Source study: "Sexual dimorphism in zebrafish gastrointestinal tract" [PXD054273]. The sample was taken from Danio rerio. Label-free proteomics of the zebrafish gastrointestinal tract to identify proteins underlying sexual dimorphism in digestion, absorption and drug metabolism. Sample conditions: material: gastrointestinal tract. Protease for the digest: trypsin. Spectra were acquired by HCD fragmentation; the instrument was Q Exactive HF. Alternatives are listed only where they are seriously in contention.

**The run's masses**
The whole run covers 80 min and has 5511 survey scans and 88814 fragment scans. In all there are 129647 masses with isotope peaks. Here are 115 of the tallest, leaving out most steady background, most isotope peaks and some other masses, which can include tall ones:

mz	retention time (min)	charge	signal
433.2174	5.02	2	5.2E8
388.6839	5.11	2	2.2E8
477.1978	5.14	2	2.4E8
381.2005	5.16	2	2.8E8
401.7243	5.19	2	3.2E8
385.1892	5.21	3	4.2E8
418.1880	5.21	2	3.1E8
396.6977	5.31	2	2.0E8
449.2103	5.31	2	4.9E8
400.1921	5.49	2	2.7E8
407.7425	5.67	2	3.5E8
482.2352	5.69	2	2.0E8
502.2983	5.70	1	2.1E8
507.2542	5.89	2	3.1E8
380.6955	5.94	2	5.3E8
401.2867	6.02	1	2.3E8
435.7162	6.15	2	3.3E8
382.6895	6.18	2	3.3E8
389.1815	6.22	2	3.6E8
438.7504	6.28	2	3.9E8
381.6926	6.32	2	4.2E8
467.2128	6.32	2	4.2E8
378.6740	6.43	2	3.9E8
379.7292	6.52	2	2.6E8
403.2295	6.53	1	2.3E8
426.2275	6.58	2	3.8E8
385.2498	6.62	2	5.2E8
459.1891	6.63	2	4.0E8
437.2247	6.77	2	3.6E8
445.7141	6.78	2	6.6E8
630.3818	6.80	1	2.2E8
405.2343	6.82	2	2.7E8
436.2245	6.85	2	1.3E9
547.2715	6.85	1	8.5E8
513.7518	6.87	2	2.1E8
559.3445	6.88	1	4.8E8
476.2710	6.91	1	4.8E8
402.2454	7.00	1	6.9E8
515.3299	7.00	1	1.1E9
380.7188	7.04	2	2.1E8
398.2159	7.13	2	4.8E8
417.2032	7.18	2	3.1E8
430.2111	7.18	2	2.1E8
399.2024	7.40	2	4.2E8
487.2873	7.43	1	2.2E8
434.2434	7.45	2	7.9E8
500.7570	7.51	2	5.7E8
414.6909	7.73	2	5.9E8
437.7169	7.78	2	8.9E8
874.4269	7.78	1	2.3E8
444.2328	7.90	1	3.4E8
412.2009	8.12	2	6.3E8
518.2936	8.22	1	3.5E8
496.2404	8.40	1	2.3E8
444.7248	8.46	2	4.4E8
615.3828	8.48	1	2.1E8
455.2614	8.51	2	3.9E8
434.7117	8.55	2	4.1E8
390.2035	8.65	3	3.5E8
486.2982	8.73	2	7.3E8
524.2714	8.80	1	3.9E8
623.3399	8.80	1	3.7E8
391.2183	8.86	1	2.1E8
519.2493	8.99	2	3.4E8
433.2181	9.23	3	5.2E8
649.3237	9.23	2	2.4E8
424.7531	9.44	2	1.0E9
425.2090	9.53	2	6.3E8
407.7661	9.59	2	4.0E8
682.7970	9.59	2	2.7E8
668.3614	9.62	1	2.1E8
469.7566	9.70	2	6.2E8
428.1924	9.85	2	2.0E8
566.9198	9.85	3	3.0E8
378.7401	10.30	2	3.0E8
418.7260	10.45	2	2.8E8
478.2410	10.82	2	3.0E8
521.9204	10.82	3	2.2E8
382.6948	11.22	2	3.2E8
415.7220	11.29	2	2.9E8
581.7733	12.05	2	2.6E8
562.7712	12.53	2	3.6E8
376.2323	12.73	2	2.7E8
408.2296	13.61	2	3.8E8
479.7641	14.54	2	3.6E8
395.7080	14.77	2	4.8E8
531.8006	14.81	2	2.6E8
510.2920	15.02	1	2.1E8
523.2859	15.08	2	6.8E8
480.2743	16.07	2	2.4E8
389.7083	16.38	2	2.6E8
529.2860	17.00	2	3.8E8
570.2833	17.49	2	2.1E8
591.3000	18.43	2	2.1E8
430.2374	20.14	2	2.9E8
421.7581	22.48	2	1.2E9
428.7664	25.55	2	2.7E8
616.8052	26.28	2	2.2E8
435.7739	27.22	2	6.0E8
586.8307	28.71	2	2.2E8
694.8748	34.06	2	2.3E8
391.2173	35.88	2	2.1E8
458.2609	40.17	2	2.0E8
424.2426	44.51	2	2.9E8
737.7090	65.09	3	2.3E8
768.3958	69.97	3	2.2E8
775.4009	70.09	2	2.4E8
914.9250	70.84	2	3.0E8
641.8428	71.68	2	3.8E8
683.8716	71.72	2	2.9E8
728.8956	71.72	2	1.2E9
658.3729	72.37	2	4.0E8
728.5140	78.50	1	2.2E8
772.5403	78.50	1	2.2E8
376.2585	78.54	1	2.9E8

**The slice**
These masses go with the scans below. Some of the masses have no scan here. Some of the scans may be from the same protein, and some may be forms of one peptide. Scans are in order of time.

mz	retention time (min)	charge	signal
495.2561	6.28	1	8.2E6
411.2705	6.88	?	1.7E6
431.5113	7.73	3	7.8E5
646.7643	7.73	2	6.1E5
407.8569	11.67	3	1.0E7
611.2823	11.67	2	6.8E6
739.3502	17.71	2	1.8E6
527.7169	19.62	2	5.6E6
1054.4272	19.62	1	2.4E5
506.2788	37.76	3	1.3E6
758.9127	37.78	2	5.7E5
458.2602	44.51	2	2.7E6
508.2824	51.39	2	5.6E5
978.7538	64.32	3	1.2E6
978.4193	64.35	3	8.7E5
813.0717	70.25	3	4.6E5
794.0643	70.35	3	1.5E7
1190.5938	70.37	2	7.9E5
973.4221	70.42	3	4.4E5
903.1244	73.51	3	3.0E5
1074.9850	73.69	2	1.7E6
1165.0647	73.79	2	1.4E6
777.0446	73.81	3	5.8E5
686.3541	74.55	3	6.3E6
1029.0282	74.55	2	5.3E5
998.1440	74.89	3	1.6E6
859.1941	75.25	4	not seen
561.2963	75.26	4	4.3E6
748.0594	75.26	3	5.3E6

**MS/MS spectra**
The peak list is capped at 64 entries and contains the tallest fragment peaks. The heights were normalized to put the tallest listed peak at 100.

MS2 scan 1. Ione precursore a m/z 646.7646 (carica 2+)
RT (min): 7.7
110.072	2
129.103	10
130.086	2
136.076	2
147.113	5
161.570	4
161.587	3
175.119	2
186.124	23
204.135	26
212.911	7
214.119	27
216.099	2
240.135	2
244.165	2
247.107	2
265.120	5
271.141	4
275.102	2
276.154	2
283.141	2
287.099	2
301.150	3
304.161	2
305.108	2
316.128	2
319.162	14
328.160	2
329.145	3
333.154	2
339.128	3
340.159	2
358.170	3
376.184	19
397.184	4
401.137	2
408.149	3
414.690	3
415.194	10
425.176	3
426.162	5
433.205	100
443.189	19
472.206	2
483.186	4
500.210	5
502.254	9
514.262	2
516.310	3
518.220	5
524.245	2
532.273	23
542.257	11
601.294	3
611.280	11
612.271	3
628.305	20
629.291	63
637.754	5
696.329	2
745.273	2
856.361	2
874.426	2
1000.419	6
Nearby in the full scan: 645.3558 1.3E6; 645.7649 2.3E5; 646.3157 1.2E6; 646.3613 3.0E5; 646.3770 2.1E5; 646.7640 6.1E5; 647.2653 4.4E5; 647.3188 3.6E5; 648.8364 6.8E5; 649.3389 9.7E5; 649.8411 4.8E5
Peak identities:
- y1 +K, 147.11
- y2 +E, 276.15
- y4 +PE, 502.25
- y6 +GH, 696.33
- y7 +C(cam), 856.36
- y8++ +S, 472.21
- y9 +G, 1000.42
- y1-H2O, 129.10
- y1-NH3, 130.09
- y6-NH3++, 340.16
- b2-H2O, 275.10
- a2, 265.12
- p-H2O++, 637.75
- imm(H), 110.07
- imm(Y), 136.08
Interpretation: EYGSC(cam)GHPEEK (0.90)
Protein: thioredoxin-disulfide reductase (NADPH) (txnrd3, A0A8M1PCD1)

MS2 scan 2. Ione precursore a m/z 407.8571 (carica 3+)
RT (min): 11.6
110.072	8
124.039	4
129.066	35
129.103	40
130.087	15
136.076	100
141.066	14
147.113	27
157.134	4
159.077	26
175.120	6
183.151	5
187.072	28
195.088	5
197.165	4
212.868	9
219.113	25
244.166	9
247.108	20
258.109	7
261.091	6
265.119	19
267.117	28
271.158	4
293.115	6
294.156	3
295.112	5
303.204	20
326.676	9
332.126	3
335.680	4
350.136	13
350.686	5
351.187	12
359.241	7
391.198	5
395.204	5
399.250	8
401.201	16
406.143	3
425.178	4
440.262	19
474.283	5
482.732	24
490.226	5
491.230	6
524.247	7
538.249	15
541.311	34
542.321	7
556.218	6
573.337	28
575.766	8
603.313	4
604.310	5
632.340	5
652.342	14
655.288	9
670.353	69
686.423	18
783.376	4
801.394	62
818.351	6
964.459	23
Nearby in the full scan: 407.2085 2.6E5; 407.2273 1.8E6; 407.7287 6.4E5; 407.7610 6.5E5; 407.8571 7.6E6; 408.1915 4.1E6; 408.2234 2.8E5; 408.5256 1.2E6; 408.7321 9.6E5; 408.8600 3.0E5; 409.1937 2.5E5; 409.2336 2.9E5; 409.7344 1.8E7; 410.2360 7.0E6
Peak identities:
- y1 +K, 147.11
- y3 +GV, 303.20
- y4 +H, 440.26
- y5 +T, 541.31
- y5++, 271.16
- y6 +E, 670.35
- y6++, 335.68
- y7 +M, 801.39
- y7++, 401.20
- y8 +Y, 964.46
- y8++, 482.73
- y10++ +GE, 575.77
- b2 +AG, 129.07
- b3 +E, 258.11
- y1-H2O, 129.10
- y1-NH3, 130.09
- y6-H2O, 652.34
- y6-H2O++, 326.68
- y7-H2O, 783.38
- y9-H2O++, 538.25
- int(GE-CO), 159.08
- int(GE), 187.07
- int(HG), 195.09
- int(ME), 261.09
- int(EY-CO), 265.12
- int(YM-CO), 267.12
- int(EY), 293.12
- int(HGV), 294.16
- int(YM), 295.11
- int(GEY-H2O), 332.13
- int(GEY), 350.14
- int(THGV), 395.20
- int(ETHG), 425.18
- imm(H), 110.07
- imm(Y), 136.08
Interpretation: AGEYMETHGVK (0.99)
Protein: thioredoxin-disulfide reductase (NADPH) (txnrd3, A0A8M1PCD1)

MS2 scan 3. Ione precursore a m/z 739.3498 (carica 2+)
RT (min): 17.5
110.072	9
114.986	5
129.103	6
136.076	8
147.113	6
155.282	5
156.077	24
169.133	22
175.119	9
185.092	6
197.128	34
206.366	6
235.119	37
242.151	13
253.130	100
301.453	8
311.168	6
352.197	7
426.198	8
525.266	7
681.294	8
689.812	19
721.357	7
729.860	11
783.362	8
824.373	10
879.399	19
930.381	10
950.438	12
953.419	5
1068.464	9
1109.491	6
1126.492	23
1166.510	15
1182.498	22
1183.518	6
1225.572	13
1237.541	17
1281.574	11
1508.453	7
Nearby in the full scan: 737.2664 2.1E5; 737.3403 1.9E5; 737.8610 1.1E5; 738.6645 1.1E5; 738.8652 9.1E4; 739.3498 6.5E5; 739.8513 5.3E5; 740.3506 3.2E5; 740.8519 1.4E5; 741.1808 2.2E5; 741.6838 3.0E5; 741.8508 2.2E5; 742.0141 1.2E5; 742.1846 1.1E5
Peak identities:
- y1 +H, 156.08
- y2 +P, 253.13
- y3 +V, 352.20
- y8, 953.42
- y9 +D, 1068.46
- y10 +N, 1182.50
- y11 +V, 1281.57
- y12++ +P, 689.81
- b2 +VP, 197.13
- b5 +VND, 525.27
- b7 +EE, 783.36
- b10 +QTN, 1126.49
- b11 +V, 1225.57
- y2-H2O, 235.12
- y12-NH3++, 681.29
- b10-NH3, 1109.49
- a2, 169.13
- int(PVND), 426.20
- imm(H), 110.07
Interpretation: VPVNDEEQTNVPH (0.99)
Protein: thioredoxin-disulfide reductase (NADPH) (txnrd3, A0A8M1PCD1)

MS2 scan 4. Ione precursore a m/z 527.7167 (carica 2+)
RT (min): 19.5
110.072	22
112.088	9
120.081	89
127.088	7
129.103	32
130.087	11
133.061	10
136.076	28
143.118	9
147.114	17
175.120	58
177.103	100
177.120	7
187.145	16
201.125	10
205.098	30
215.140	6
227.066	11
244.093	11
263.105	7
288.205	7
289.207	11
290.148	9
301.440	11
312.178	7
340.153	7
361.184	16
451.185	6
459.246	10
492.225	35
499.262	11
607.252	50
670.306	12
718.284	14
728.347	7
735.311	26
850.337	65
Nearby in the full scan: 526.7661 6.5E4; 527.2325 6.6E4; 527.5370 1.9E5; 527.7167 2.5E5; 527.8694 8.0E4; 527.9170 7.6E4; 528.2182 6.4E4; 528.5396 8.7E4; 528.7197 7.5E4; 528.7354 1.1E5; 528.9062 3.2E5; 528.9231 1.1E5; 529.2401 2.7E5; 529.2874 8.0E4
Peak identities:
- y1 +R, 175.12
- y2 +D, 290.15
- y3 +A, 361.18
- y4 +M, 492.23
- y5 +D, 607.25
- y6 +Q, 735.31
- y7 +D, 850.34
- b2 +GF, 205.10
- y6-NH3, 718.28
- a2, 177.10
- int(DQ), 244.09
- int(FD), 263.11
- imm(R-NH3), 112.09
- imm(F), 120.08
Interpretation: GFDQDMADR (0.99)
Protein: thioredoxin-disulfide reductase (NADPH) (txnrd3, A0A8M1PCD1)

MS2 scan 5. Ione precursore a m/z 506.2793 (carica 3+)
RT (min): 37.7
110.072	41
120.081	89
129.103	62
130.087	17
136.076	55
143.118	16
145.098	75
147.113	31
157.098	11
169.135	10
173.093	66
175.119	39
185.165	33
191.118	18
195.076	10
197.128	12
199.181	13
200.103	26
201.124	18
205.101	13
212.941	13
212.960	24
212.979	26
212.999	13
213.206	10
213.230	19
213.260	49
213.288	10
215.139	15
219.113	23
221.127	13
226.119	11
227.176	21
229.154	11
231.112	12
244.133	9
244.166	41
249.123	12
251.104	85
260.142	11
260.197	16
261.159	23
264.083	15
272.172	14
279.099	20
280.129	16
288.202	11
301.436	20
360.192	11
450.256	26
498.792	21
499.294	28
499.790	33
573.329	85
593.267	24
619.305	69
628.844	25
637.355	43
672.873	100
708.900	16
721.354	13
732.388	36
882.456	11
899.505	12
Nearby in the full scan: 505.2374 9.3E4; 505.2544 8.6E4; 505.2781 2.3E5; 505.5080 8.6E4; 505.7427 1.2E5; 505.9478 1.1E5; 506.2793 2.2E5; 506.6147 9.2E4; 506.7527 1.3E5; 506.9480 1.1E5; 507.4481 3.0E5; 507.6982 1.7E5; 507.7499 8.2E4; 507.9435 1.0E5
Peak identities:
- y1 +R, 175.12
- y2 +P, 272.17
- y8, 899.51
- y8++, 450.26
- y9++ +V, 499.79
- y10++ +F, 573.33
- y11++ +Q, 637.36
- y12++ +A, 672.87
- b2 +TA, 173.09
- y11-NH3++, 628.84
- b3-H2O, 226.12
- a2, 145.10
- imm(F), 120.08
Interpretation: TAAQFVLATGERPR (0.99)
Protein: thioredoxin-disulfide reductase (NADPH) (txnrd3, A0A8M1PCD1)

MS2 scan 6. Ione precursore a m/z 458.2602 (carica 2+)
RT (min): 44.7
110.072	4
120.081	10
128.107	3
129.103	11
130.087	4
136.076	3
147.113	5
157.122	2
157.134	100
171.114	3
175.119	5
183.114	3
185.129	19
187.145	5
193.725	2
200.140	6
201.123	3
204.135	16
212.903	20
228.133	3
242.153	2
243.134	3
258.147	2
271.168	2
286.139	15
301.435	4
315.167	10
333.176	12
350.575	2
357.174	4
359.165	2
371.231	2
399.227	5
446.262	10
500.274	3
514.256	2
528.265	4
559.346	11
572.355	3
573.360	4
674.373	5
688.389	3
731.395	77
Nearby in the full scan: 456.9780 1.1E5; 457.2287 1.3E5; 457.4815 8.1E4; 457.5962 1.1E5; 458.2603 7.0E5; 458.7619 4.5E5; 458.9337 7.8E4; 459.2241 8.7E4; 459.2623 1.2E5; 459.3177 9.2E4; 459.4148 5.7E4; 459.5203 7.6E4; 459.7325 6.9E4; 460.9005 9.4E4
Peak identities:
- y1 +K, 147.11
- y2 +G, 204.14
- y3 +E, 333.18
- y4 +L, 446.26
- y5 +I, 559.35
- y6 +D, 674.37
- y7 +G, 731.40
- b2 +AI, 185.13
- b3 +G, 242.15
- b4 +D, 357.17
- y1-H2O, 129.10
- y1-NH3, 130.09
- y3-H2O, 315.17
- y5-H2O++, 271.17
- a2, 157.13
- int(IG), 171.11
- int(LE), 243.13
- int(IGD), 286.14
- int(IGDI), 399.23
Interpretation: AIGDILEGK (0.99)
Protein: thioredoxin-disulfide reductase (NADPH) (txnrd3, A0A8M1PCD1)

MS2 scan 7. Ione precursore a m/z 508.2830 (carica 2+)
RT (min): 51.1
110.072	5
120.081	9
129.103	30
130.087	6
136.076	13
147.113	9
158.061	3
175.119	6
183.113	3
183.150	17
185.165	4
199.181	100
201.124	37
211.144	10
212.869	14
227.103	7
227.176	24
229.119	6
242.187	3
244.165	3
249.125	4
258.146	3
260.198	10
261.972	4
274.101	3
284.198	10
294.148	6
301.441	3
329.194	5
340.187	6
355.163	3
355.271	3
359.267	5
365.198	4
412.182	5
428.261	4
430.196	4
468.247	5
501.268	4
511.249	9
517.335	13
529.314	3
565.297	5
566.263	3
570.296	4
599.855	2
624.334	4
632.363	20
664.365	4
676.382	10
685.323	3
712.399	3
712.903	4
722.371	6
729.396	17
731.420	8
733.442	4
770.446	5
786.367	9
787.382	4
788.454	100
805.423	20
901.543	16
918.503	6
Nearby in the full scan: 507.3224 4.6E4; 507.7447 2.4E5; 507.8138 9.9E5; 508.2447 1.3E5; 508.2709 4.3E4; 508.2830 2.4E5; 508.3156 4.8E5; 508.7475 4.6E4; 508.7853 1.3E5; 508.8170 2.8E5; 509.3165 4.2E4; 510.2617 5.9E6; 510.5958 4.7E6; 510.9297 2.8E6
Peak identities:
- y1 +R, 175.12
- y3 +PG, 329.19
- y4 +V, 428.26
- y5 +T, 529.31
- y6 +F, 676.38
- y7 +E, 805.42
- y8 +L, 918.50
- b2 +PL, 211.14
- b3 +E, 340.19
- b5-H2O, 570.30
- a2, 183.15
- imm(F), 120.08
Interpretation: PLEFTVPGR (0.90)
Protein: thioredoxin-disulfide reductase (NADPH) (txnrd3, A0A8M1PCD1)

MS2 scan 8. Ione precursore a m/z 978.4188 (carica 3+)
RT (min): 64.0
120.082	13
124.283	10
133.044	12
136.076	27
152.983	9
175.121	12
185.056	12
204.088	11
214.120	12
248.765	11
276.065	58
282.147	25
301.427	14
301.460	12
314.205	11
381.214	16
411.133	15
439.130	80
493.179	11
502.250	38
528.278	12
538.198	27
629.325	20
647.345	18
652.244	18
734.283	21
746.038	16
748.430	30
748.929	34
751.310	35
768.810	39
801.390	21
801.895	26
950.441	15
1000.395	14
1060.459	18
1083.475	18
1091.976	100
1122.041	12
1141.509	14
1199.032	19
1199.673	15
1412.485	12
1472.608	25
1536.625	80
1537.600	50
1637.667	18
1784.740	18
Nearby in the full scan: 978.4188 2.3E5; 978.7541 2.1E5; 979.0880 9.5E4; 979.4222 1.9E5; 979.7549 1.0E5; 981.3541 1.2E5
Peak identities:
- y4, 502.25
- y13, 1536.63
- y13++, 768.81
- y14 +T, 1637.67
- y15 +F, 1784.74
- y19++, 1091.98
- y20++ +V, 1141.51
- b2 +C(cam)D, 276.07
- b3 +Y, 439.13
- b4 +V, 538.20
- b5 +N, 652.24
- b6 +V, 751.31
- y13-CH4SO, 1472.61
- y19-NH3++, 1083.48
- b6-NH3, 734.28
- a1, 133.04
- a3, 411.13
- int(VN), 214.12
- int(PTTVFT), 647.35
- imm(F), 120.08
- imm(Y), 136.08
Interpretation: C(cam)DYVNVPTTVFTPM(ox)EYGSC(cam)GHPEEK (0.90)
Protein: thioredoxin-disulfide reductase (NADPH) (txnrd3, A0A8M1PCD1)

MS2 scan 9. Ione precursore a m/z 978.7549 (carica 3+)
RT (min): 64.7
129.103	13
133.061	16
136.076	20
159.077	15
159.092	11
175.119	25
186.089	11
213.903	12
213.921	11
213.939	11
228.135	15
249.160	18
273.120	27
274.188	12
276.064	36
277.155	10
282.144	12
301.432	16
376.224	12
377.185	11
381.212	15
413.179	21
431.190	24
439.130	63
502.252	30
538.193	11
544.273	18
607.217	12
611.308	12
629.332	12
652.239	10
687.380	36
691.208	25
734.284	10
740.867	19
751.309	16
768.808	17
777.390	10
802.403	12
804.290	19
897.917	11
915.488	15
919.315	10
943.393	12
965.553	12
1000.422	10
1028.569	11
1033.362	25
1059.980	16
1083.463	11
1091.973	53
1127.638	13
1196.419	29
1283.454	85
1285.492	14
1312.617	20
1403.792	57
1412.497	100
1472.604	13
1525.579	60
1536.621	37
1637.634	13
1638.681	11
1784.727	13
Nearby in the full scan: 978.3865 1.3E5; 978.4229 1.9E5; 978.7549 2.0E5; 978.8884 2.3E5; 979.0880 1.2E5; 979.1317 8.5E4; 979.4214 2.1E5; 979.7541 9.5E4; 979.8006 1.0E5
Peak identities:
- y4, 502.25
- y8, 943.39
- y9 +G, 1000.42
- y13, 1536.62
- y13++, 768.81
- y15 +FT, 1784.73
- y19++, 1091.97
- b2 +C(cam)D, 276.06
- b3 +Y, 439.13
- b4 +V, 538.19
- b5 +N, 652.24
- b6 +V, 751.31
- y1-H2O, 129.10
- y13-CH4SO, 1472.60
- y19-CH4SO++, 1059.98
- y19-NH3++, 1083.46
- b6-NH3, 734.28
- int(YVN), 377.19
- imm(Y), 136.08
Interpretation: C(cam)DYVNVPTTVFTPM(ox)EYGSC(cam)GHPEEK isolated at M+1 (0.80) / C(cam)DYVNVPTTVFTP(ox)MEYGSC(cam)GHPEEK isolated at M+1 (0.05)
Protein: thioredoxin-disulfide reductase (NADPH) (txnrd3, A0A8M1PCD1)

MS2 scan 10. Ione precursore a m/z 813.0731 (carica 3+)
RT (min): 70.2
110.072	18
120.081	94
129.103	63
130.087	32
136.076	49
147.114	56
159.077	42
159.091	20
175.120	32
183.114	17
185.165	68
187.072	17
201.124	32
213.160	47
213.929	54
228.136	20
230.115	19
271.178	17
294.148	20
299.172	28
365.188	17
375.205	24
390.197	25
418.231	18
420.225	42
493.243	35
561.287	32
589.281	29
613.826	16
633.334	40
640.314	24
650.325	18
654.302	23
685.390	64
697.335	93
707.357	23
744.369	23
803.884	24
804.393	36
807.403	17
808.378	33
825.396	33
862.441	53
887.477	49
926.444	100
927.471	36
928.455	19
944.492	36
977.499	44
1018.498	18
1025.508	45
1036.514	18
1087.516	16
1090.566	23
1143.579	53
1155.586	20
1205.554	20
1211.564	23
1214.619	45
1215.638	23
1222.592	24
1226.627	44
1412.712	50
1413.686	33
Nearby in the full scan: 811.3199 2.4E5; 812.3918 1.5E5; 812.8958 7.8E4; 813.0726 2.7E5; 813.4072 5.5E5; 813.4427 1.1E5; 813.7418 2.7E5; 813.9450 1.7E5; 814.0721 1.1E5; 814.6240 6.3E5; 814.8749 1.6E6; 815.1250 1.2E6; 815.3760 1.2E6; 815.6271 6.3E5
Peak identities:
- y1 +K, 147.11
- y2 +M(ox), 294.15
- y3 +A, 365.19
- y5 +GA, 493.24
- y6 +F, 640.31
- y7 +G, 697.34
- y8 +Q, 825.40
- y9 +T, 926.44
- y10 +V, 1025.51
- y12 +GE, 1211.56
- b2 +VI, 213.16
- b7, 887.48
- b8 +G, 944.49
- b10 +PN, 1155.59
- b11 +A, 1226.63
- b11++, 613.83
- b13 +GE, 1412.71
- y1-H2O, 129.10
- y1-NH3, 130.09
- y8-NH3, 808.38
- b12-H2O++, 633.33
- b16-NH3++, 862.44
- a2, 185.17
- p-NH3+++, 807.40
- int(GE-CO), 159.08
- int(VT-H2O), 183.11
- int(GE), 187.07
- int(VT), 201.12
- int(TQ), 230.12
- imm(H), 110.07
- imm(F), 120.08
- imm(Y), 136.08
Interpretation: VIGFH(cam)YLGPNAGEVTQGFGAAM(ox)K (0.70)
Protein: thioredoxin-disulfide reductase (NADPH) (txnrd3, A0A8M1PCD1), if the peptide is right

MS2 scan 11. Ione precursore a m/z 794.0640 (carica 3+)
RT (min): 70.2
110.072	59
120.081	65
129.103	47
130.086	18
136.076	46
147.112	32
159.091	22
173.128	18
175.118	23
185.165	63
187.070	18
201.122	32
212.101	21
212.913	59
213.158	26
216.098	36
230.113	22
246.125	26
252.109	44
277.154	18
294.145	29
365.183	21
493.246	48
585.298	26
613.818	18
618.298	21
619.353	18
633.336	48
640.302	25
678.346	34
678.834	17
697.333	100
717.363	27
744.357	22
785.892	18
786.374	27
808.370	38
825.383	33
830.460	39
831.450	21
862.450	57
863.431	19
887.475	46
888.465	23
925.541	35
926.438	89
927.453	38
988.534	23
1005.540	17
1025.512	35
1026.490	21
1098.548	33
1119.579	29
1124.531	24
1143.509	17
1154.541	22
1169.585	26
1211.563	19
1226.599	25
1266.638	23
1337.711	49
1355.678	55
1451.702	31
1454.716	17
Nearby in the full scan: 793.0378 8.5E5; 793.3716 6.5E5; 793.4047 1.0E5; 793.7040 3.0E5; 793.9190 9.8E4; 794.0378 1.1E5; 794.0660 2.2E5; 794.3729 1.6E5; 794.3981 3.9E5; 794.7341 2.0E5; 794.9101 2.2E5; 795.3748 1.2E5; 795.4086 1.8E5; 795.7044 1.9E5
Peak identities:
- y1 +K, 147.11
- y2 +M(ox), 294.15
- y3 +A, 365.18
- y5 +GA, 493.25
- y6 +F, 640.30
- y7 +G, 697.33
- y8 +Q, 825.38
- y9 +T, 926.44
- y10 +V, 1025.51
- y11 +E, 1154.54
- y12 +G, 1211.56
- b2 +VI, 213.16
- b6, 717.36
- b7 +L, 830.46
- b8 +G, 887.48
- b10 +PN, 1098.55
- b11 +A, 1169.59
- b11++, 585.30
- b12++ +G, 613.82
- b13 +E, 1355.68
- b13++, 678.35
- b14 +V, 1454.72
- y1-H2O, 129.10
- y1-NH3, 130.09
- y7-CH4SO, 633.34
- y8-NH3, 808.37
- a2, 185.17
- int(VT-CO), 173.13
- int(GE), 187.07
- int(VT), 201.12
- int(PN), 212.10
- int(TQ), 230.11
- int(YL), 277.15
- imm(H), 110.07
- imm(F), 120.08
- imm(Y), 136.08
Interpretation: VIGFHYLGPNAGEVTQGFGAAM(ox)K (0.99)
Protein: thioredoxin-disulfide reductase (NADPH) (txnrd3, A0A8M1PCD1)

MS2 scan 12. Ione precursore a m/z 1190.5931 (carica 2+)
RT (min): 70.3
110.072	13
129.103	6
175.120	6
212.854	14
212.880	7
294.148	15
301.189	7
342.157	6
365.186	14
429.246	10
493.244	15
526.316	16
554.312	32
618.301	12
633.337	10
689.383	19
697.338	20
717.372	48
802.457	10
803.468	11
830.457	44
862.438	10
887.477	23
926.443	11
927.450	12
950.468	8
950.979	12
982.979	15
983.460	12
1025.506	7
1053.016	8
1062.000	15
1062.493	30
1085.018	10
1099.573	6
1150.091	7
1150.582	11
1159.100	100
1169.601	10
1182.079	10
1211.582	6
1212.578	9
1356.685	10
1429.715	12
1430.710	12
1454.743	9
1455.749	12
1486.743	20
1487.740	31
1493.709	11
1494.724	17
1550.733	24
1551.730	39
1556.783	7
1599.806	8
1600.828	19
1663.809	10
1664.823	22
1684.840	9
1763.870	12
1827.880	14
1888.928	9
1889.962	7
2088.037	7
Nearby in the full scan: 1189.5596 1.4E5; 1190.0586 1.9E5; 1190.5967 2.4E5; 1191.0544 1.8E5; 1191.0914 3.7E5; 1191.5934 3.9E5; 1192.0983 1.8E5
The same neutral mass as scan 11, at another charge and at about the same time. The peaks in common include that scan's b14, y2, y3, y5, y7, y9, y10 and y12.
Peak identities:
- y2 +M(ox)K, 294.15
- y3 +A, 365.19
- y5 +GA, 493.24
- y7 +GF, 697.34
- y9 +TQ, 926.44
- y10 +V, 1025.51
- y12 +GE, 1211.58
- y15 +PNA, 1493.71
- y16 +G, 1550.73
- y17 +L, 1663.81
- b5, 554.31
- b6 +Y, 717.37
- b7 +L, 830.46
- b8 +G, 887.48
- b11 +PNA, 1169.60
- b14 +GEV, 1454.74
- y1-H2O, 129.10
- y3-CH4SO, 301.19
- y5-CH4SO, 429.25
- y7-CH4SO, 633.34
- y15-CH4SO, 1429.72
- y17-CH4SO, 1599.81
- b17-NH3++, 862.44
- a5, 526.32
- a6, 689.38
- a7, 802.46
- p-NH3++, 1182.08
- int(GFH), 342.16
- imm(H), 110.07
- y9 13C, 927.45
- y12 13C, 1212.58
- y15-CH4SO 13C, 1430.71
- b14 13C, 1455.75
- y15 13C, 1494.72
- y16 13C, 1551.73
Interpretation: VIGFHYLGPNAGEVTQGFGAAM(ox)K (0.99)
Protein: thioredoxin-disulfide reductase (NADPH) (txnrd3, A0A8M1PCD1)

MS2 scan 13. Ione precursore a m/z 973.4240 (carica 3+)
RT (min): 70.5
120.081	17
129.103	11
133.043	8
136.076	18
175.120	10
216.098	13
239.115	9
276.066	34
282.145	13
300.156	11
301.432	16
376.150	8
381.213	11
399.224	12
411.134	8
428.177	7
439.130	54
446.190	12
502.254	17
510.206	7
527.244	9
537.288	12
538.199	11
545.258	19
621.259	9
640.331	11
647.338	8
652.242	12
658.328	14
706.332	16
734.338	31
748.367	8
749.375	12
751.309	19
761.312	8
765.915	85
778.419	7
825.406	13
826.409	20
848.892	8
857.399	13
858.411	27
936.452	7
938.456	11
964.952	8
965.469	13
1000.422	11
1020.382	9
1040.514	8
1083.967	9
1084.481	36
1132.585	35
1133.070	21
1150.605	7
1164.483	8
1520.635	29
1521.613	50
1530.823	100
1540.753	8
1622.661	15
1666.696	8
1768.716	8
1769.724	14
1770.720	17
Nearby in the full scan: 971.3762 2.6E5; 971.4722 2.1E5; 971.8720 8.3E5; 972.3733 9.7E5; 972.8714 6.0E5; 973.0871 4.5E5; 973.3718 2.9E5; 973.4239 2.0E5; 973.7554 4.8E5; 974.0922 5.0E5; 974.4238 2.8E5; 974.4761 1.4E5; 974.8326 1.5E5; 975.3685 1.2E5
Peak identities:
- y4, 502.25
- y9, 1000.42
- y13, 1520.64
- y15 +FT, 1768.72
- y19++, 1083.97
- b2 +C(cam)D, 276.07
- b3 +Y, 439.13
- b4 +V, 538.20
- b5 +N, 652.24
- b6 +V, 751.31
- y1-H2O, 129.10
- a1, 133.04
- a3, 411.13
- a4, 510.21
- int(PTT-H2O), 282.15
- int(PTT), 300.16
- int(VPTT), 399.22
- int(PTTVFT), 647.34
- imm(F), 120.08
- imm(Y), 136.08
- y15 13C, 1769.72
- y15 13C2, 1770.72
Interpretation: C(cam)DYVNVPTTVFTPMEYGSC(cam)GHPEEK isolated at M+1 (0.90)
Protein: thioredoxin-disulfide reductase (NADPH) (txnrd3, A0A8M1PCD1)

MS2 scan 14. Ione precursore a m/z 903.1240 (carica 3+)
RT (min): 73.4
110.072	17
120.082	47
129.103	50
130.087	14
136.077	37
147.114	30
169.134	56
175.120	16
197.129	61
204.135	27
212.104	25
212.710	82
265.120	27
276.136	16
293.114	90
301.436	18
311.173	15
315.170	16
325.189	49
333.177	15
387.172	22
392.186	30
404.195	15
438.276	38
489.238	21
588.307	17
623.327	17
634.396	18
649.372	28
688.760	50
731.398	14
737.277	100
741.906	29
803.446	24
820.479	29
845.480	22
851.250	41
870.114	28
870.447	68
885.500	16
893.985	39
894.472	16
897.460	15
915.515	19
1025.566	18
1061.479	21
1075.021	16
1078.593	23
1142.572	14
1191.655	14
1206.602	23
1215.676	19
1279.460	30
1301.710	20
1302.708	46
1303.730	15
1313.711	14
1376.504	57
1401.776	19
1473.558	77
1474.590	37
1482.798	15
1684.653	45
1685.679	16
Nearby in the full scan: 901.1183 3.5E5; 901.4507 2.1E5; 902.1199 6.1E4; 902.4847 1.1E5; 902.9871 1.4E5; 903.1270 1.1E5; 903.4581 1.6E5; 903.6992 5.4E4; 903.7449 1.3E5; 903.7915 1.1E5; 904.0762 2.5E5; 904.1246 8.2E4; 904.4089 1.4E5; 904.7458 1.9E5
Peak identities:
- y1 +K, 147.11
- y2 +G, 204.14
- y3 +E, 333.18
- y7, 731.40
- y9 +AI, 915.52
- y10 +Y, 1078.59
- y11 +I, 1191.66
- y13 +PH(cam), 1482.80
- y13++, 741.91
- y21++, 1206.60
- b2 +VP, 197.13
- b19++, 1075.02
- y1-H2O, 129.10
- y1-NH3, 130.09
- y3-H2O, 315.17
- a2, 169.13
- p-NH3+++, 897.46
- int(PVN), 311.17
- imm(H), 110.07
- imm(Y), 136.08
Interpretation: VPVNDEEQTNVPH(cam)IYAIGDILEGK (0.40)
Protein: thioredoxin-disulfide reductase (NADPH) (txnrd3, A0A8M1PCD1), if the peptide is right

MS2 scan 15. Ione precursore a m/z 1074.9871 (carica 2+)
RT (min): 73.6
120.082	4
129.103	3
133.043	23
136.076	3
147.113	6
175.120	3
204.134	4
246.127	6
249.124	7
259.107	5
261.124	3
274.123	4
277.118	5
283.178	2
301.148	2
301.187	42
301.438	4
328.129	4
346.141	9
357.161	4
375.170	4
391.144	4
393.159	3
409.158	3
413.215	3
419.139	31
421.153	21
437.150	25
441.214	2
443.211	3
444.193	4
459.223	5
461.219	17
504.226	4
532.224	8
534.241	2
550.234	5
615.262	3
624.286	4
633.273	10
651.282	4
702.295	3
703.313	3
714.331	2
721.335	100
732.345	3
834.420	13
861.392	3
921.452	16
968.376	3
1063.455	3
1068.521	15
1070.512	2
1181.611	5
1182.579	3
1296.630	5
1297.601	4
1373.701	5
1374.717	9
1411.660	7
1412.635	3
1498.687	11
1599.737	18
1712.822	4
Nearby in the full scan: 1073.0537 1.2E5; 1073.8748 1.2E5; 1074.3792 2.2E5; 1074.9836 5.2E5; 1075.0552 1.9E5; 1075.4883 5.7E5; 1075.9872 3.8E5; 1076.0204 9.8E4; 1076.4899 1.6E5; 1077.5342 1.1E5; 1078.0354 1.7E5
Peak identities:
- y1 +K, 147.11
- y2 +G, 204.13
- y3 +P, 301.19
- y4 +C(cam), 461.22
- y5 +Y, 624.29
- y6 +P, 721.34
- y7 +L, 834.42
- y8 +S, 921.45
- y9 +F, 1068.52
- y10 +L, 1181.61
- y11 +D, 1296.63
- y12 +D, 1411.66
- y13 +S, 1498.69
- y14 +T, 1599.74
- y15 +I, 1712.82
- b2 +EF, 277.12
- b3 +C(cam), 437.15
- b4 +I, 550.23
- b5 +T, 651.28
- b8 +SDD, 968.38
- y1-H2O, 129.10
- y3-H2O, 283.18
- y4-H2O, 443.21
- y4-NH3, 444.19
- b2-H2O, 259.11
- b3-H2O, 419.14
- b4-H2O, 532.22
- b5-H2O, 633.27
- a2, 249.12
- a3, 409.16
- int(C(cam)I-CO), 246.13
- int(PY), 261.12
- int(C(cam)I), 274.12
- int(C(cam)IT-H2O), 357.16
- int(C(cam)IT), 375.17
- int(PYC(cam)), 421.15
- int(LPYC(cam)), 534.24
- imm(F), 120.08
- imm(C(cam)), 133.04
- imm(Y), 136.08
Interpretation: EFC(cam)ITSDDLFSLPYC(cam)PGK (0.99)
Protein: thioredoxin-disulfide reductase (NADPH) (txnrd3, A0A8M1PCD1)

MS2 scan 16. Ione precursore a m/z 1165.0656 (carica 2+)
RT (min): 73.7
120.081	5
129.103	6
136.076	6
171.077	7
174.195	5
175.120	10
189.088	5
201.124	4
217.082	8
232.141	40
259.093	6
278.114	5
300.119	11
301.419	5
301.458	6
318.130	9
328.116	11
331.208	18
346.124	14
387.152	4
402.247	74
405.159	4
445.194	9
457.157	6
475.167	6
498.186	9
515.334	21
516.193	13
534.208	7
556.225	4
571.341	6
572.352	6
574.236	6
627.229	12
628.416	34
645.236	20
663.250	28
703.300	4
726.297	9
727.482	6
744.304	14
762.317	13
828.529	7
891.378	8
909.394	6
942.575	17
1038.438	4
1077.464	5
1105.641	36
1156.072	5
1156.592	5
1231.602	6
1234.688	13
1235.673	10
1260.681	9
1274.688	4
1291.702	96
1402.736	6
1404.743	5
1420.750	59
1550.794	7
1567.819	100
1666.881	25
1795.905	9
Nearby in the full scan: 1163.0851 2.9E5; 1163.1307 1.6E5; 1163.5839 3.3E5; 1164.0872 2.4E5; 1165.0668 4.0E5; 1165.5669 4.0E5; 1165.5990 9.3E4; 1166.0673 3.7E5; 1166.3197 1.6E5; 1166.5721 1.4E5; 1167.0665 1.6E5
Peak identities:
- y1 +R, 175.12
- y2 +G, 232.14
- y3 +V, 331.21
- y4 +A, 402.25
- y5 +I, 515.33
- y6 +L, 628.42
- y7 +V, 727.48
- y8 +T, 828.53
- y9 +N, 942.58
- y10 +Y, 1105.64
- y11 +E, 1234.69
- y12 +G, 1291.70
- y13 +E, 1420.75
- y14 +F, 1567.82
- y15 +V, 1666.88
- y16 +E, 1795.91
- b2 +ST, 189.09
- b3 +E, 318.13
- b4 +S, 405.16
- b5 +E, 534.21
- b6 +E, 663.25
- b7 +V, 762.32
- b8 +F, 909.39
- b9 +E, 1038.44
- y12-NH3, 1274.69
- y13-H2O, 1402.74
- y14-NH3, 1550.79
- b2-H2O, 171.08
- b3-H2O, 300.12
- b4-H2O, 387.15
- b5-H2O, 516.19
- b6-H2O, 645.24
- b7-H2O, 744.30
- b8-H2O, 891.38
- p-H2O++, 1156.07
- int(TV), 201.12
- int(ES), 217.08
- int(EE), 259.09
- int(YN), 278.11
- int(ESE-H2O), 328.12
- int(ESE), 346.12
- int(SEEV), 445.19
- int(ESEE), 475.17
- imm(F), 120.08
- imm(Y), 136.08
Interpretation: STESEEVFEGEYNTVLIAVGR (0.99)
Protein: thioredoxin-disulfide reductase (NADPH) (txnrd3, A0A8M1PCD1)

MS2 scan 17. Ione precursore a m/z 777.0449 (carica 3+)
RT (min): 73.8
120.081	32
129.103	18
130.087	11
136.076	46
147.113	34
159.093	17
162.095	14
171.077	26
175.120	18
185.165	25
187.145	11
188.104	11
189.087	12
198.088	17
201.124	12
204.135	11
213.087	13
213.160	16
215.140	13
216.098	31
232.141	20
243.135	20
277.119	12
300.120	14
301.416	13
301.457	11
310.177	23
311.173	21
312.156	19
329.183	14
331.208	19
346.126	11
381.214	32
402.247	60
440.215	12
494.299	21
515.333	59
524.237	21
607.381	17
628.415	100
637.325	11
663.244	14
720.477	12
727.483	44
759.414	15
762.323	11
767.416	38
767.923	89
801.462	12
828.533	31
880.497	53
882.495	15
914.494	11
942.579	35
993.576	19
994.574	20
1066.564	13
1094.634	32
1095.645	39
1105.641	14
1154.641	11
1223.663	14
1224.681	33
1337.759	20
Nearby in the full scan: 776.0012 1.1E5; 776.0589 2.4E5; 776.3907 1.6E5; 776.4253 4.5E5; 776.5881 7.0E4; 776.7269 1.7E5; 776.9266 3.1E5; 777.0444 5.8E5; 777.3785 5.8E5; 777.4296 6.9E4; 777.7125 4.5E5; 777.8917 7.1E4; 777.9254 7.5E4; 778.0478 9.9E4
Same neutral mass as scan 16, at another charge and at about the same time. Shared peaks include that scan's y3, y4, y5, y6, y7, y8, y9 and y10.
Peak identities:
- y1 +R, 175.12
- y2 +G, 232.14
- y3 +V, 331.21
- y4 +A, 402.25
- y5 +I, 515.33
- y6 +L, 628.42
- y7 +V, 727.48
- y8 +T, 828.53
- y9 +N, 942.58
- y10 +Y, 1105.64
- b2 +ST, 189.09
- b6, 663.24
- b7 +V, 762.32
- b2-H2O, 171.08
- b3-H2O, 300.12
- int(ESE), 346.13
- imm(F), 120.08
- imm(Y), 136.08
Interpretation: STESEEVFEGEYNTVLIAVGR (0.99)
Protein: thioredoxin-disulfide reductase (NADPH) (txnrd3, A0A8M1PCD1)
Apparently also in the isolation window: QSLETIC(cam)LLLAYK/2 at m/z 776.43, with y1 147.11, b2 216.10, y2 310.18, b3 329.18, y3 381.21, y4 494.30, y5 607.38, y7 880.50, y9 1094.63

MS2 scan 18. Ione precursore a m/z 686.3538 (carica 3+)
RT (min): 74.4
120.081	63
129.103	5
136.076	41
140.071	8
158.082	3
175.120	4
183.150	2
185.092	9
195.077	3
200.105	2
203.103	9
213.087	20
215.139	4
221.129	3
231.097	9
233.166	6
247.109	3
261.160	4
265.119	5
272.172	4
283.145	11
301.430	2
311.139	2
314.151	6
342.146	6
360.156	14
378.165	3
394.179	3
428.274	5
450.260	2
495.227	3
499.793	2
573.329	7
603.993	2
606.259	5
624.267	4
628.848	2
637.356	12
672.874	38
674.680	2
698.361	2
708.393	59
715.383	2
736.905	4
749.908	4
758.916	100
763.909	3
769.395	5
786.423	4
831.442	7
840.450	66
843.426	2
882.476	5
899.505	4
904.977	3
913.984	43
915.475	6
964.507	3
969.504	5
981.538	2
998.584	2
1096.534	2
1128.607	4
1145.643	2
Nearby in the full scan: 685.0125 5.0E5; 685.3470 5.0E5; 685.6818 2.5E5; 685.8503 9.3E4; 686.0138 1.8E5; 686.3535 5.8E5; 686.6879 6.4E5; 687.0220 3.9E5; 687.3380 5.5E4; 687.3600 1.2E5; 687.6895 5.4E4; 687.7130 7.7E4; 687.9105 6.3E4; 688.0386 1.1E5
Against scan 5, the neutral mass is about 540.22 Da heavier. Recurring here: scan 5's y1, y2, y8, y8++, y9++, y10++, y11++ and y12++.
Peak identities:
- y1 +R, 175.12
- y2 +P, 272.17
- y3 +R, 428.27
- y6 +TGE, 715.38
- y7 +A, 786.42
- y8 +L, 899.51
- y8++, 450.26
- y9 +V, 998.58
- y9++, 499.79
- y10 +F, 1145.64
- y10++, 573.33
- y11++ +Q, 637.36
- y12++ +A, 672.87
- y13++ +A, 708.39
- y14++ +T, 758.92
- y15++ +Y, 840.45
- y16++ +F, 913.98
- y17++ +T, 964.51
- b2 +ET, 231.10
- b3 +F, 378.17
- y6-NH3, 698.36
- y7-NH3, 769.40
- y8-NH3, 882.48
- y10-NH3, 1128.61
- y11-NH3++, 628.85
- y14-H2O++, 749.91
- y15-H2O++, 831.44
- y16-H2O++, 904.98
- b2-H2O, 213.09
- b3-H2O, 360.16
- b5-H2O, 624.27
- a2, 203.10
- int(AQ), 200.11
- int(YT-H2O), 247.11
- int(YT), 265.12
- int(FY-CO), 283.15
- int(FY), 311.14
- imm(F), 120.08
- imm(Y), 136.08
Interpretation: ETFYTAAQFVLATGERPR (0.99)
Protein: thioredoxin-disulfide reductase (NADPH) (txnrd3, A0A8M1PCD1)

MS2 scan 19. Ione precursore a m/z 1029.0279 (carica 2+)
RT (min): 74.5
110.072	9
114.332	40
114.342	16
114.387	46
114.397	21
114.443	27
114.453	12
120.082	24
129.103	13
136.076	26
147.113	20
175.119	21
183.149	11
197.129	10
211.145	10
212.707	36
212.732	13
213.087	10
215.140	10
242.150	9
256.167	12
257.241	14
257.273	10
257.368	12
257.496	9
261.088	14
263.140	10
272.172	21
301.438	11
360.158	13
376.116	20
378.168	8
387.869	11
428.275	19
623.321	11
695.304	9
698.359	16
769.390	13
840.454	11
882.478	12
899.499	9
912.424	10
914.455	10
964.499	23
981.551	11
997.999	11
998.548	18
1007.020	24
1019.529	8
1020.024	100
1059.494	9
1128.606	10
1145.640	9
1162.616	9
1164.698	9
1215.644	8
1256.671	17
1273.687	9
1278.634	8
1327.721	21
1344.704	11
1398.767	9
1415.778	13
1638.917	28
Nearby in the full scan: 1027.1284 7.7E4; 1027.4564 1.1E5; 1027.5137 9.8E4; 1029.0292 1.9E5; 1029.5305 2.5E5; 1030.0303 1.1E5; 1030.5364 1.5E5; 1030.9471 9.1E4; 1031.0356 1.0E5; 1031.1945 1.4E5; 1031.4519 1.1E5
Same neutral mass as scan 18, in a different charge state and at about the same time. Recurring here: that scan's b3, y1, y2, y3, y8, y10, y15++ and y17++.
Peak identities:
- y1 +R, 175.12
- y2 +P, 272.17
- y3 +R, 428.28
- y8, 899.50
- y10 +FV, 1145.64
- y11 +Q, 1273.69
- y13 +AA, 1415.78
- y15++ +YT, 840.45
- y17++ +TF, 964.50
- b3 +ETF, 378.17
- b8, 912.42
- b9 +F, 1059.49
- y6-NH3, 698.36
- y7-NH3, 769.39
- y8-NH3, 882.48
- y9-NH3, 981.55
- y10-NH3, 1128.61
- y11-NH3, 1256.67
- y12-NH3, 1327.72
- y13-NH3, 1398.77
- b2-H2O, 213.09
- b3-H2O, 360.16
- b6-H2O, 695.30
- p-H2O++, 1020.02
- imm(F), 120.08
- imm(Y), 136.08
Interpretation: ETFYTAAQFVLATGERPR (0.99)
Protein: thioredoxin-disulfide reductase (NADPH) (txnrd3, A0A8M1PCD1)

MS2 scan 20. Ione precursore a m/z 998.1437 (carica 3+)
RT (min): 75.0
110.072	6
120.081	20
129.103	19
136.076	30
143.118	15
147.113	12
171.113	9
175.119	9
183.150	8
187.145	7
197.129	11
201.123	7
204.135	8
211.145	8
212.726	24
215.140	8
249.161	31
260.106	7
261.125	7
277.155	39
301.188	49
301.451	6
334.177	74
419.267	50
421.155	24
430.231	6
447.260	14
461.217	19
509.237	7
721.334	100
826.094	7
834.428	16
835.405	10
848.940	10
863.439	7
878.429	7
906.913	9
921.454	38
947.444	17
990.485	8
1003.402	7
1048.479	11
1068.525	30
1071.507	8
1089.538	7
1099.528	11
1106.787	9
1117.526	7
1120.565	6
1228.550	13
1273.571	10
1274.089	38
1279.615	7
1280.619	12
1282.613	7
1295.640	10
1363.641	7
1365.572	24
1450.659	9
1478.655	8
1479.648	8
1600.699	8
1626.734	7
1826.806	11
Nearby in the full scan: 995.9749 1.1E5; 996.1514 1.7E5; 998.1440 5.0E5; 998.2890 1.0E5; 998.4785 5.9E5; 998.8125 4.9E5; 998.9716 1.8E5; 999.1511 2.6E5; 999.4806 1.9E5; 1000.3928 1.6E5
Against scan 15, the neutral mass is about 843.45 Da heavier. The peaks in common include that scan's y1, y2, y3, y4, y6, y7, y8 and y9. Moved by the same mass: that scan's b2 to 1120.57 (b10 here), b3 to 1280.62 (b11 here).
Peak identities:
- y1 +K, 147.11
- y2 +G, 204.14
- y3 +P, 301.19
- y4 +C(cam), 461.22
- y6 +PY, 721.33
- y7 +L, 834.43
- y8 +S, 921.45
- y9 +F, 1068.53
- y22++, 1273.57
- b2 +YL, 277.16
- b3 +G, 334.18
- b4 +I, 447.26
- b10, 1120.57
- b11 +C(cam), 1280.62
- y1-H2O, 129.10
- y11-NH3, 1279.62
- b19-NH3++, 1071.51
- a2, 249.16
- a4, 419.27
- int(LG-CO), 143.12
- int(LG), 171.11
- int(IP-CO), 183.15
- int(IT-CO), 187.15
- int(IT-H2O), 197.13
- int(SL), 201.12
- int(IP), 211.15
- int(IT), 215.14
- int(PY), 261.13
- int(PYC(cam)), 421.16
- imm(F), 120.08
- imm(Y), 136.08
Interpretation: YLGIPGDKEFC(cam)ITSDDLFSLPYC(cam)PGK (0.99)
Protein: thioredoxin-disulfide reductase (NADPH) (txnrd3, A0A8M1PCD1)

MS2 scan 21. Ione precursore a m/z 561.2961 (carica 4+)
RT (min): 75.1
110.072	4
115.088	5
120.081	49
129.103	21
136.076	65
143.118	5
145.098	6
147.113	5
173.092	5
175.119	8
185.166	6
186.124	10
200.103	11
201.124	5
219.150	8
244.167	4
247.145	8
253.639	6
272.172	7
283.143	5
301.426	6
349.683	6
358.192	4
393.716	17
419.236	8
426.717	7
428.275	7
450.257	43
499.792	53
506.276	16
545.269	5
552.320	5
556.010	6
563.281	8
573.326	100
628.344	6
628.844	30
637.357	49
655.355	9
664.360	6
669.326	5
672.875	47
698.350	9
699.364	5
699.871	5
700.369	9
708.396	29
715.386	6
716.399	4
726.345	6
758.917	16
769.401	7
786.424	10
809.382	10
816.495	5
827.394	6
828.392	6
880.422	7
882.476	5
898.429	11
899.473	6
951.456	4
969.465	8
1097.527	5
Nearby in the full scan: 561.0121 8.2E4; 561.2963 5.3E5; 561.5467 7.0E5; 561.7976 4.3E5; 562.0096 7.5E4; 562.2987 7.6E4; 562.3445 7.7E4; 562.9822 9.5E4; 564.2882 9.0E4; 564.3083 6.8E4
Against scan 19, the neutral mass is about 185.11 Da heavier. The peaks in common include scan 19's y1, y2 and y3. Moved by the same mass: that scan's b3 to 563.28 (b5 here), b8 to 1097.53 (b10 here).
Peak identities:
- y1 +R, 175.12
- y2 +P, 272.17
- y3 +R, 428.28
- y6 +TGE, 715.39
- y7 +A, 786.42
- y7++, 393.72
- y8++ +L, 450.26
- y9++ +V, 499.79
- y10++ +F, 573.33
- y11++ +Q, 637.36
- y12++ +A, 672.88
- y13++ +A, 708.40
- y14++ +T, 758.92
- y14+++, 506.28
- b2 +GK, 186.12
- b5 +ETF, 563.28
- b6 +Y, 726.35
- b7 +T, 827.39
- b8 +A, 898.43
- b9 +A, 969.47
- b10 +Q, 1097.53
- y6-NH3++, 349.68
- y7-NH3, 769.40
- y8-NH3, 882.48
- y11-H2O++, 628.34
- y11-NH3++, 628.84
- y12-NH3++, 664.36
- b5-H2O, 545.27
- b7-H2O, 809.38
- b8-H2O, 880.42
- b9-H2O, 951.46
- a6, 698.35
- int(TA-CO), 145.10
- int(TA), 173.09
- int(AQ), 200.10
- int(FV-CO), 219.15
- int(FV), 247.15
- imm(F), 120.08
- imm(Y), 136.08
Interpretation: GKETFYTAAQFVLATGERPR (0.98)
Protein: thioredoxin-disulfide reductase (NADPH) (txnrd3, A0A8M1PCD1)

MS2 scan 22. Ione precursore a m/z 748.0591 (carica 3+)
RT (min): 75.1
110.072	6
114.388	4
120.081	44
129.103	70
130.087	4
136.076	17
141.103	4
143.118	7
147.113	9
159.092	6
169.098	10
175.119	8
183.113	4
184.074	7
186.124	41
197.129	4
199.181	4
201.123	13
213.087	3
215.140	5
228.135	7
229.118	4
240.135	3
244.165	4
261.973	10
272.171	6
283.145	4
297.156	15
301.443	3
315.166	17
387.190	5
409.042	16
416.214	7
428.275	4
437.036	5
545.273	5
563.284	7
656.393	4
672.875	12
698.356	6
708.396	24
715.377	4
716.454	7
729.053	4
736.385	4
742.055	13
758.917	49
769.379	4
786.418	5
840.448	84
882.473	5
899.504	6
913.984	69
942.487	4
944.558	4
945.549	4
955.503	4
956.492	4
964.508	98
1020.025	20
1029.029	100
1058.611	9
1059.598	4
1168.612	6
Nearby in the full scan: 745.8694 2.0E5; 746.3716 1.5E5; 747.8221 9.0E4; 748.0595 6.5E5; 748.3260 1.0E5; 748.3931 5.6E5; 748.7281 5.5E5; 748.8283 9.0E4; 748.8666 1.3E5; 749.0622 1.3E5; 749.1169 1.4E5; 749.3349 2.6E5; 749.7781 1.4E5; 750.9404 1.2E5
The same neutral mass as scan 21, in a different charge state and at about the same time. Recurring here: that scan's b5, y1, y2, y3, y7, y12++, y13++ and y14++.
Peak identities:
- y1 +R, 175.12
- y2 +P, 272.17
- y3 +R, 428.28
- y7, 786.42
- y8 +L, 899.50
- y12++, 672.88
- y13++ +A, 708.40
- y14++ +T, 758.92
- y15++ +Y, 840.45
- y16++ +F, 913.98
- y17++ +T, 964.51
- y18++ +E, 1029.03
- y19+++ +K, 729.05
- b2 +GK, 186.12
- b3 +E, 315.17
- b4 +T, 416.21
- b5 +F, 563.28
- y6-NH3, 698.36
- y8-NH3, 882.47
- y17-H2O++, 955.50
- y18-H2O++, 1020.03
- b2-NH3, 169.10
- b3-H2O, 297.16
- b5-H2O, 545.27
- p-H2O+++, 742.06
- imm(F), 120.08
- imm(Y), 136.08
Interpretation: GKETFYTAAQFVLATGERPR (0.99)
Protein: thioredoxin-disulfide reductase (NADPH) (txnrd3, A0A8M1PCD1)

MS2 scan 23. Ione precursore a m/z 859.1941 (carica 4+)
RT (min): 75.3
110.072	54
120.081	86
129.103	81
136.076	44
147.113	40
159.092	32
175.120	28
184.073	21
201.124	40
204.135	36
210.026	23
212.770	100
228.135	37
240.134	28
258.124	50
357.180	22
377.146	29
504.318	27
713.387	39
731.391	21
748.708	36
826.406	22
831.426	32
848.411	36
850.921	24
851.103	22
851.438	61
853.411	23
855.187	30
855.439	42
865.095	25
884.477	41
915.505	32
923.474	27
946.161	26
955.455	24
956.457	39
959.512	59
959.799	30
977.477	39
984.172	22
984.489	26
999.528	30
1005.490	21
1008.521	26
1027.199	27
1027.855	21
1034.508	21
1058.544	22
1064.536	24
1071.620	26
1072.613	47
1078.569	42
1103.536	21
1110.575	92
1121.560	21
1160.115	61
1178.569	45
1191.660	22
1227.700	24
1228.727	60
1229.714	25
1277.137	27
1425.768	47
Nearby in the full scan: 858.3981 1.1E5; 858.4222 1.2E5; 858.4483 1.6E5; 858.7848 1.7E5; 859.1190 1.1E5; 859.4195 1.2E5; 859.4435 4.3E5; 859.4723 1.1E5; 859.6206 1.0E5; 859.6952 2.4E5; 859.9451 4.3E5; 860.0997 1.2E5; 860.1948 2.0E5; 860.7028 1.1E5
Against scan 6, this peptide measures about 2518.24 Da heavier. Shared peaks include that scan's y1, y2 and y7.
Peak identities:
- y1 +K, 147.11
- y2 +G, 204.14
- y7, 731.39
- y9 +AI, 915.51
- y10 +Y, 1078.57
- y11 +I, 1191.66
- y13 +PH, 1425.77
- y13++, 713.39
- y23+++, 851.10
- b2 +IN, 228.14
- b3 +E, 357.18
- b17++, 955.46
- y1-H2O, 129.10
- imm(H), 110.07
- imm(Y), 136.08
- y23+++ 13C, 851.44
Interpretation: INEKNGKVPVNDEEQTNVPHIYAIGDILEGK (0.90)
Protein: thioredoxin-disulfide reductase (NADPH) (txnrd3, A0A8M1PCD1)

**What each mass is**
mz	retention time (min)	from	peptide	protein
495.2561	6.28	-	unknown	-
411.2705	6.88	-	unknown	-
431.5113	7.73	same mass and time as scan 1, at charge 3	EYGSC(cam)GHPEEK	txnrd3
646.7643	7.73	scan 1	EYGSC(cam)GHPEEK	txnrd3
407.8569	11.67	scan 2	AGEYMETHGVK	txnrd3
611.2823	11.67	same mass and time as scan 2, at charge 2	AGEYMETHGVK	txnrd3
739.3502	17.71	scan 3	VPVNDEEQTNVPH	txnrd3
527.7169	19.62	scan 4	GFDQDMADR	txnrd3
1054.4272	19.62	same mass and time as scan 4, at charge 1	GFDQDMADR	txnrd3
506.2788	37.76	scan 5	TAAQFVLATGERPR	txnrd3
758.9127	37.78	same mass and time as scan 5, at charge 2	TAAQFVLATGERPR	txnrd3
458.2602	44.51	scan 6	AIGDILEGK	txnrd3
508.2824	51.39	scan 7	PLEFTVPGR	txnrd3
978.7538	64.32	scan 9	C(cam)DYVNVPTTVFTPM(ox)EYGSC(cam)GHPEEK isolated at M+1 (site uncertain)	txnrd3
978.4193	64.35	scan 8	C(cam)DYVNVPTTVFTPM(ox)EYGSC(cam)GHPEEK	txnrd3
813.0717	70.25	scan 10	VIGFH(cam)YLGPNAGEVTQGFGAAM(ox)K (uncertain)	txnrd3, if the peptide is right
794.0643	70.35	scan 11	VIGFHYLGPNAGEVTQGFGAAM(ox)K	txnrd3
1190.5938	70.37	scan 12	VIGFHYLGPNAGEVTQGFGAAM(ox)K	txnrd3
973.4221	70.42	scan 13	C(cam)DYVNVPTTVFTPMEYGSC(cam)GHPEEK isolated at M+1	txnrd3
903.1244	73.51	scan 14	VPVNDEEQTNVPH(cam)IYAIGDILEGK (only a guess)	txnrd3, if the peptide is right
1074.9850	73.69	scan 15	EFC(cam)ITSDDLFSLPYC(cam)PGK	txnrd3
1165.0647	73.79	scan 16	STESEEVFEGEYNTVLIAVGR	txnrd3
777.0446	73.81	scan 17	STESEEVFEGEYNTVLIAVGR	txnrd3
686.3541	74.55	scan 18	ETFYTAAQFVLATGERPR	txnrd3
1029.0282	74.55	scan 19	ETFYTAAQFVLATGERPR	txnrd3
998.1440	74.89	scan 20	YLGIPGDKEFC(cam)ITSDDLFSLPYC(cam)PGK	txnrd3
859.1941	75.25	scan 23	INEKNGKVPVNDEEQTNVPHIYAIGDILEGK	txnrd3
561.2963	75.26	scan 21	GKETFYTAAQFVLATGERPR	txnrd3
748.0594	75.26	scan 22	GKETFYTAAQFVLATGERPR	txnrd3

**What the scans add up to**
- Scans 1, 2, 3, 4, 5, 6, 7, 8, 9, 11, 12, 13, 15, 16, 17, 18, 19, 20, 21, 22 and 23: 15 peptides of thioredoxin-disulfide reductase (NADPH) (txnrd3, A0A8M1PCD1). These scans cover residues 250-295, 330-349, 376-396, 412-442, 468-492, 511-519 and 538-560 of its 602 residues. Scans 10 and 14 may belong here too.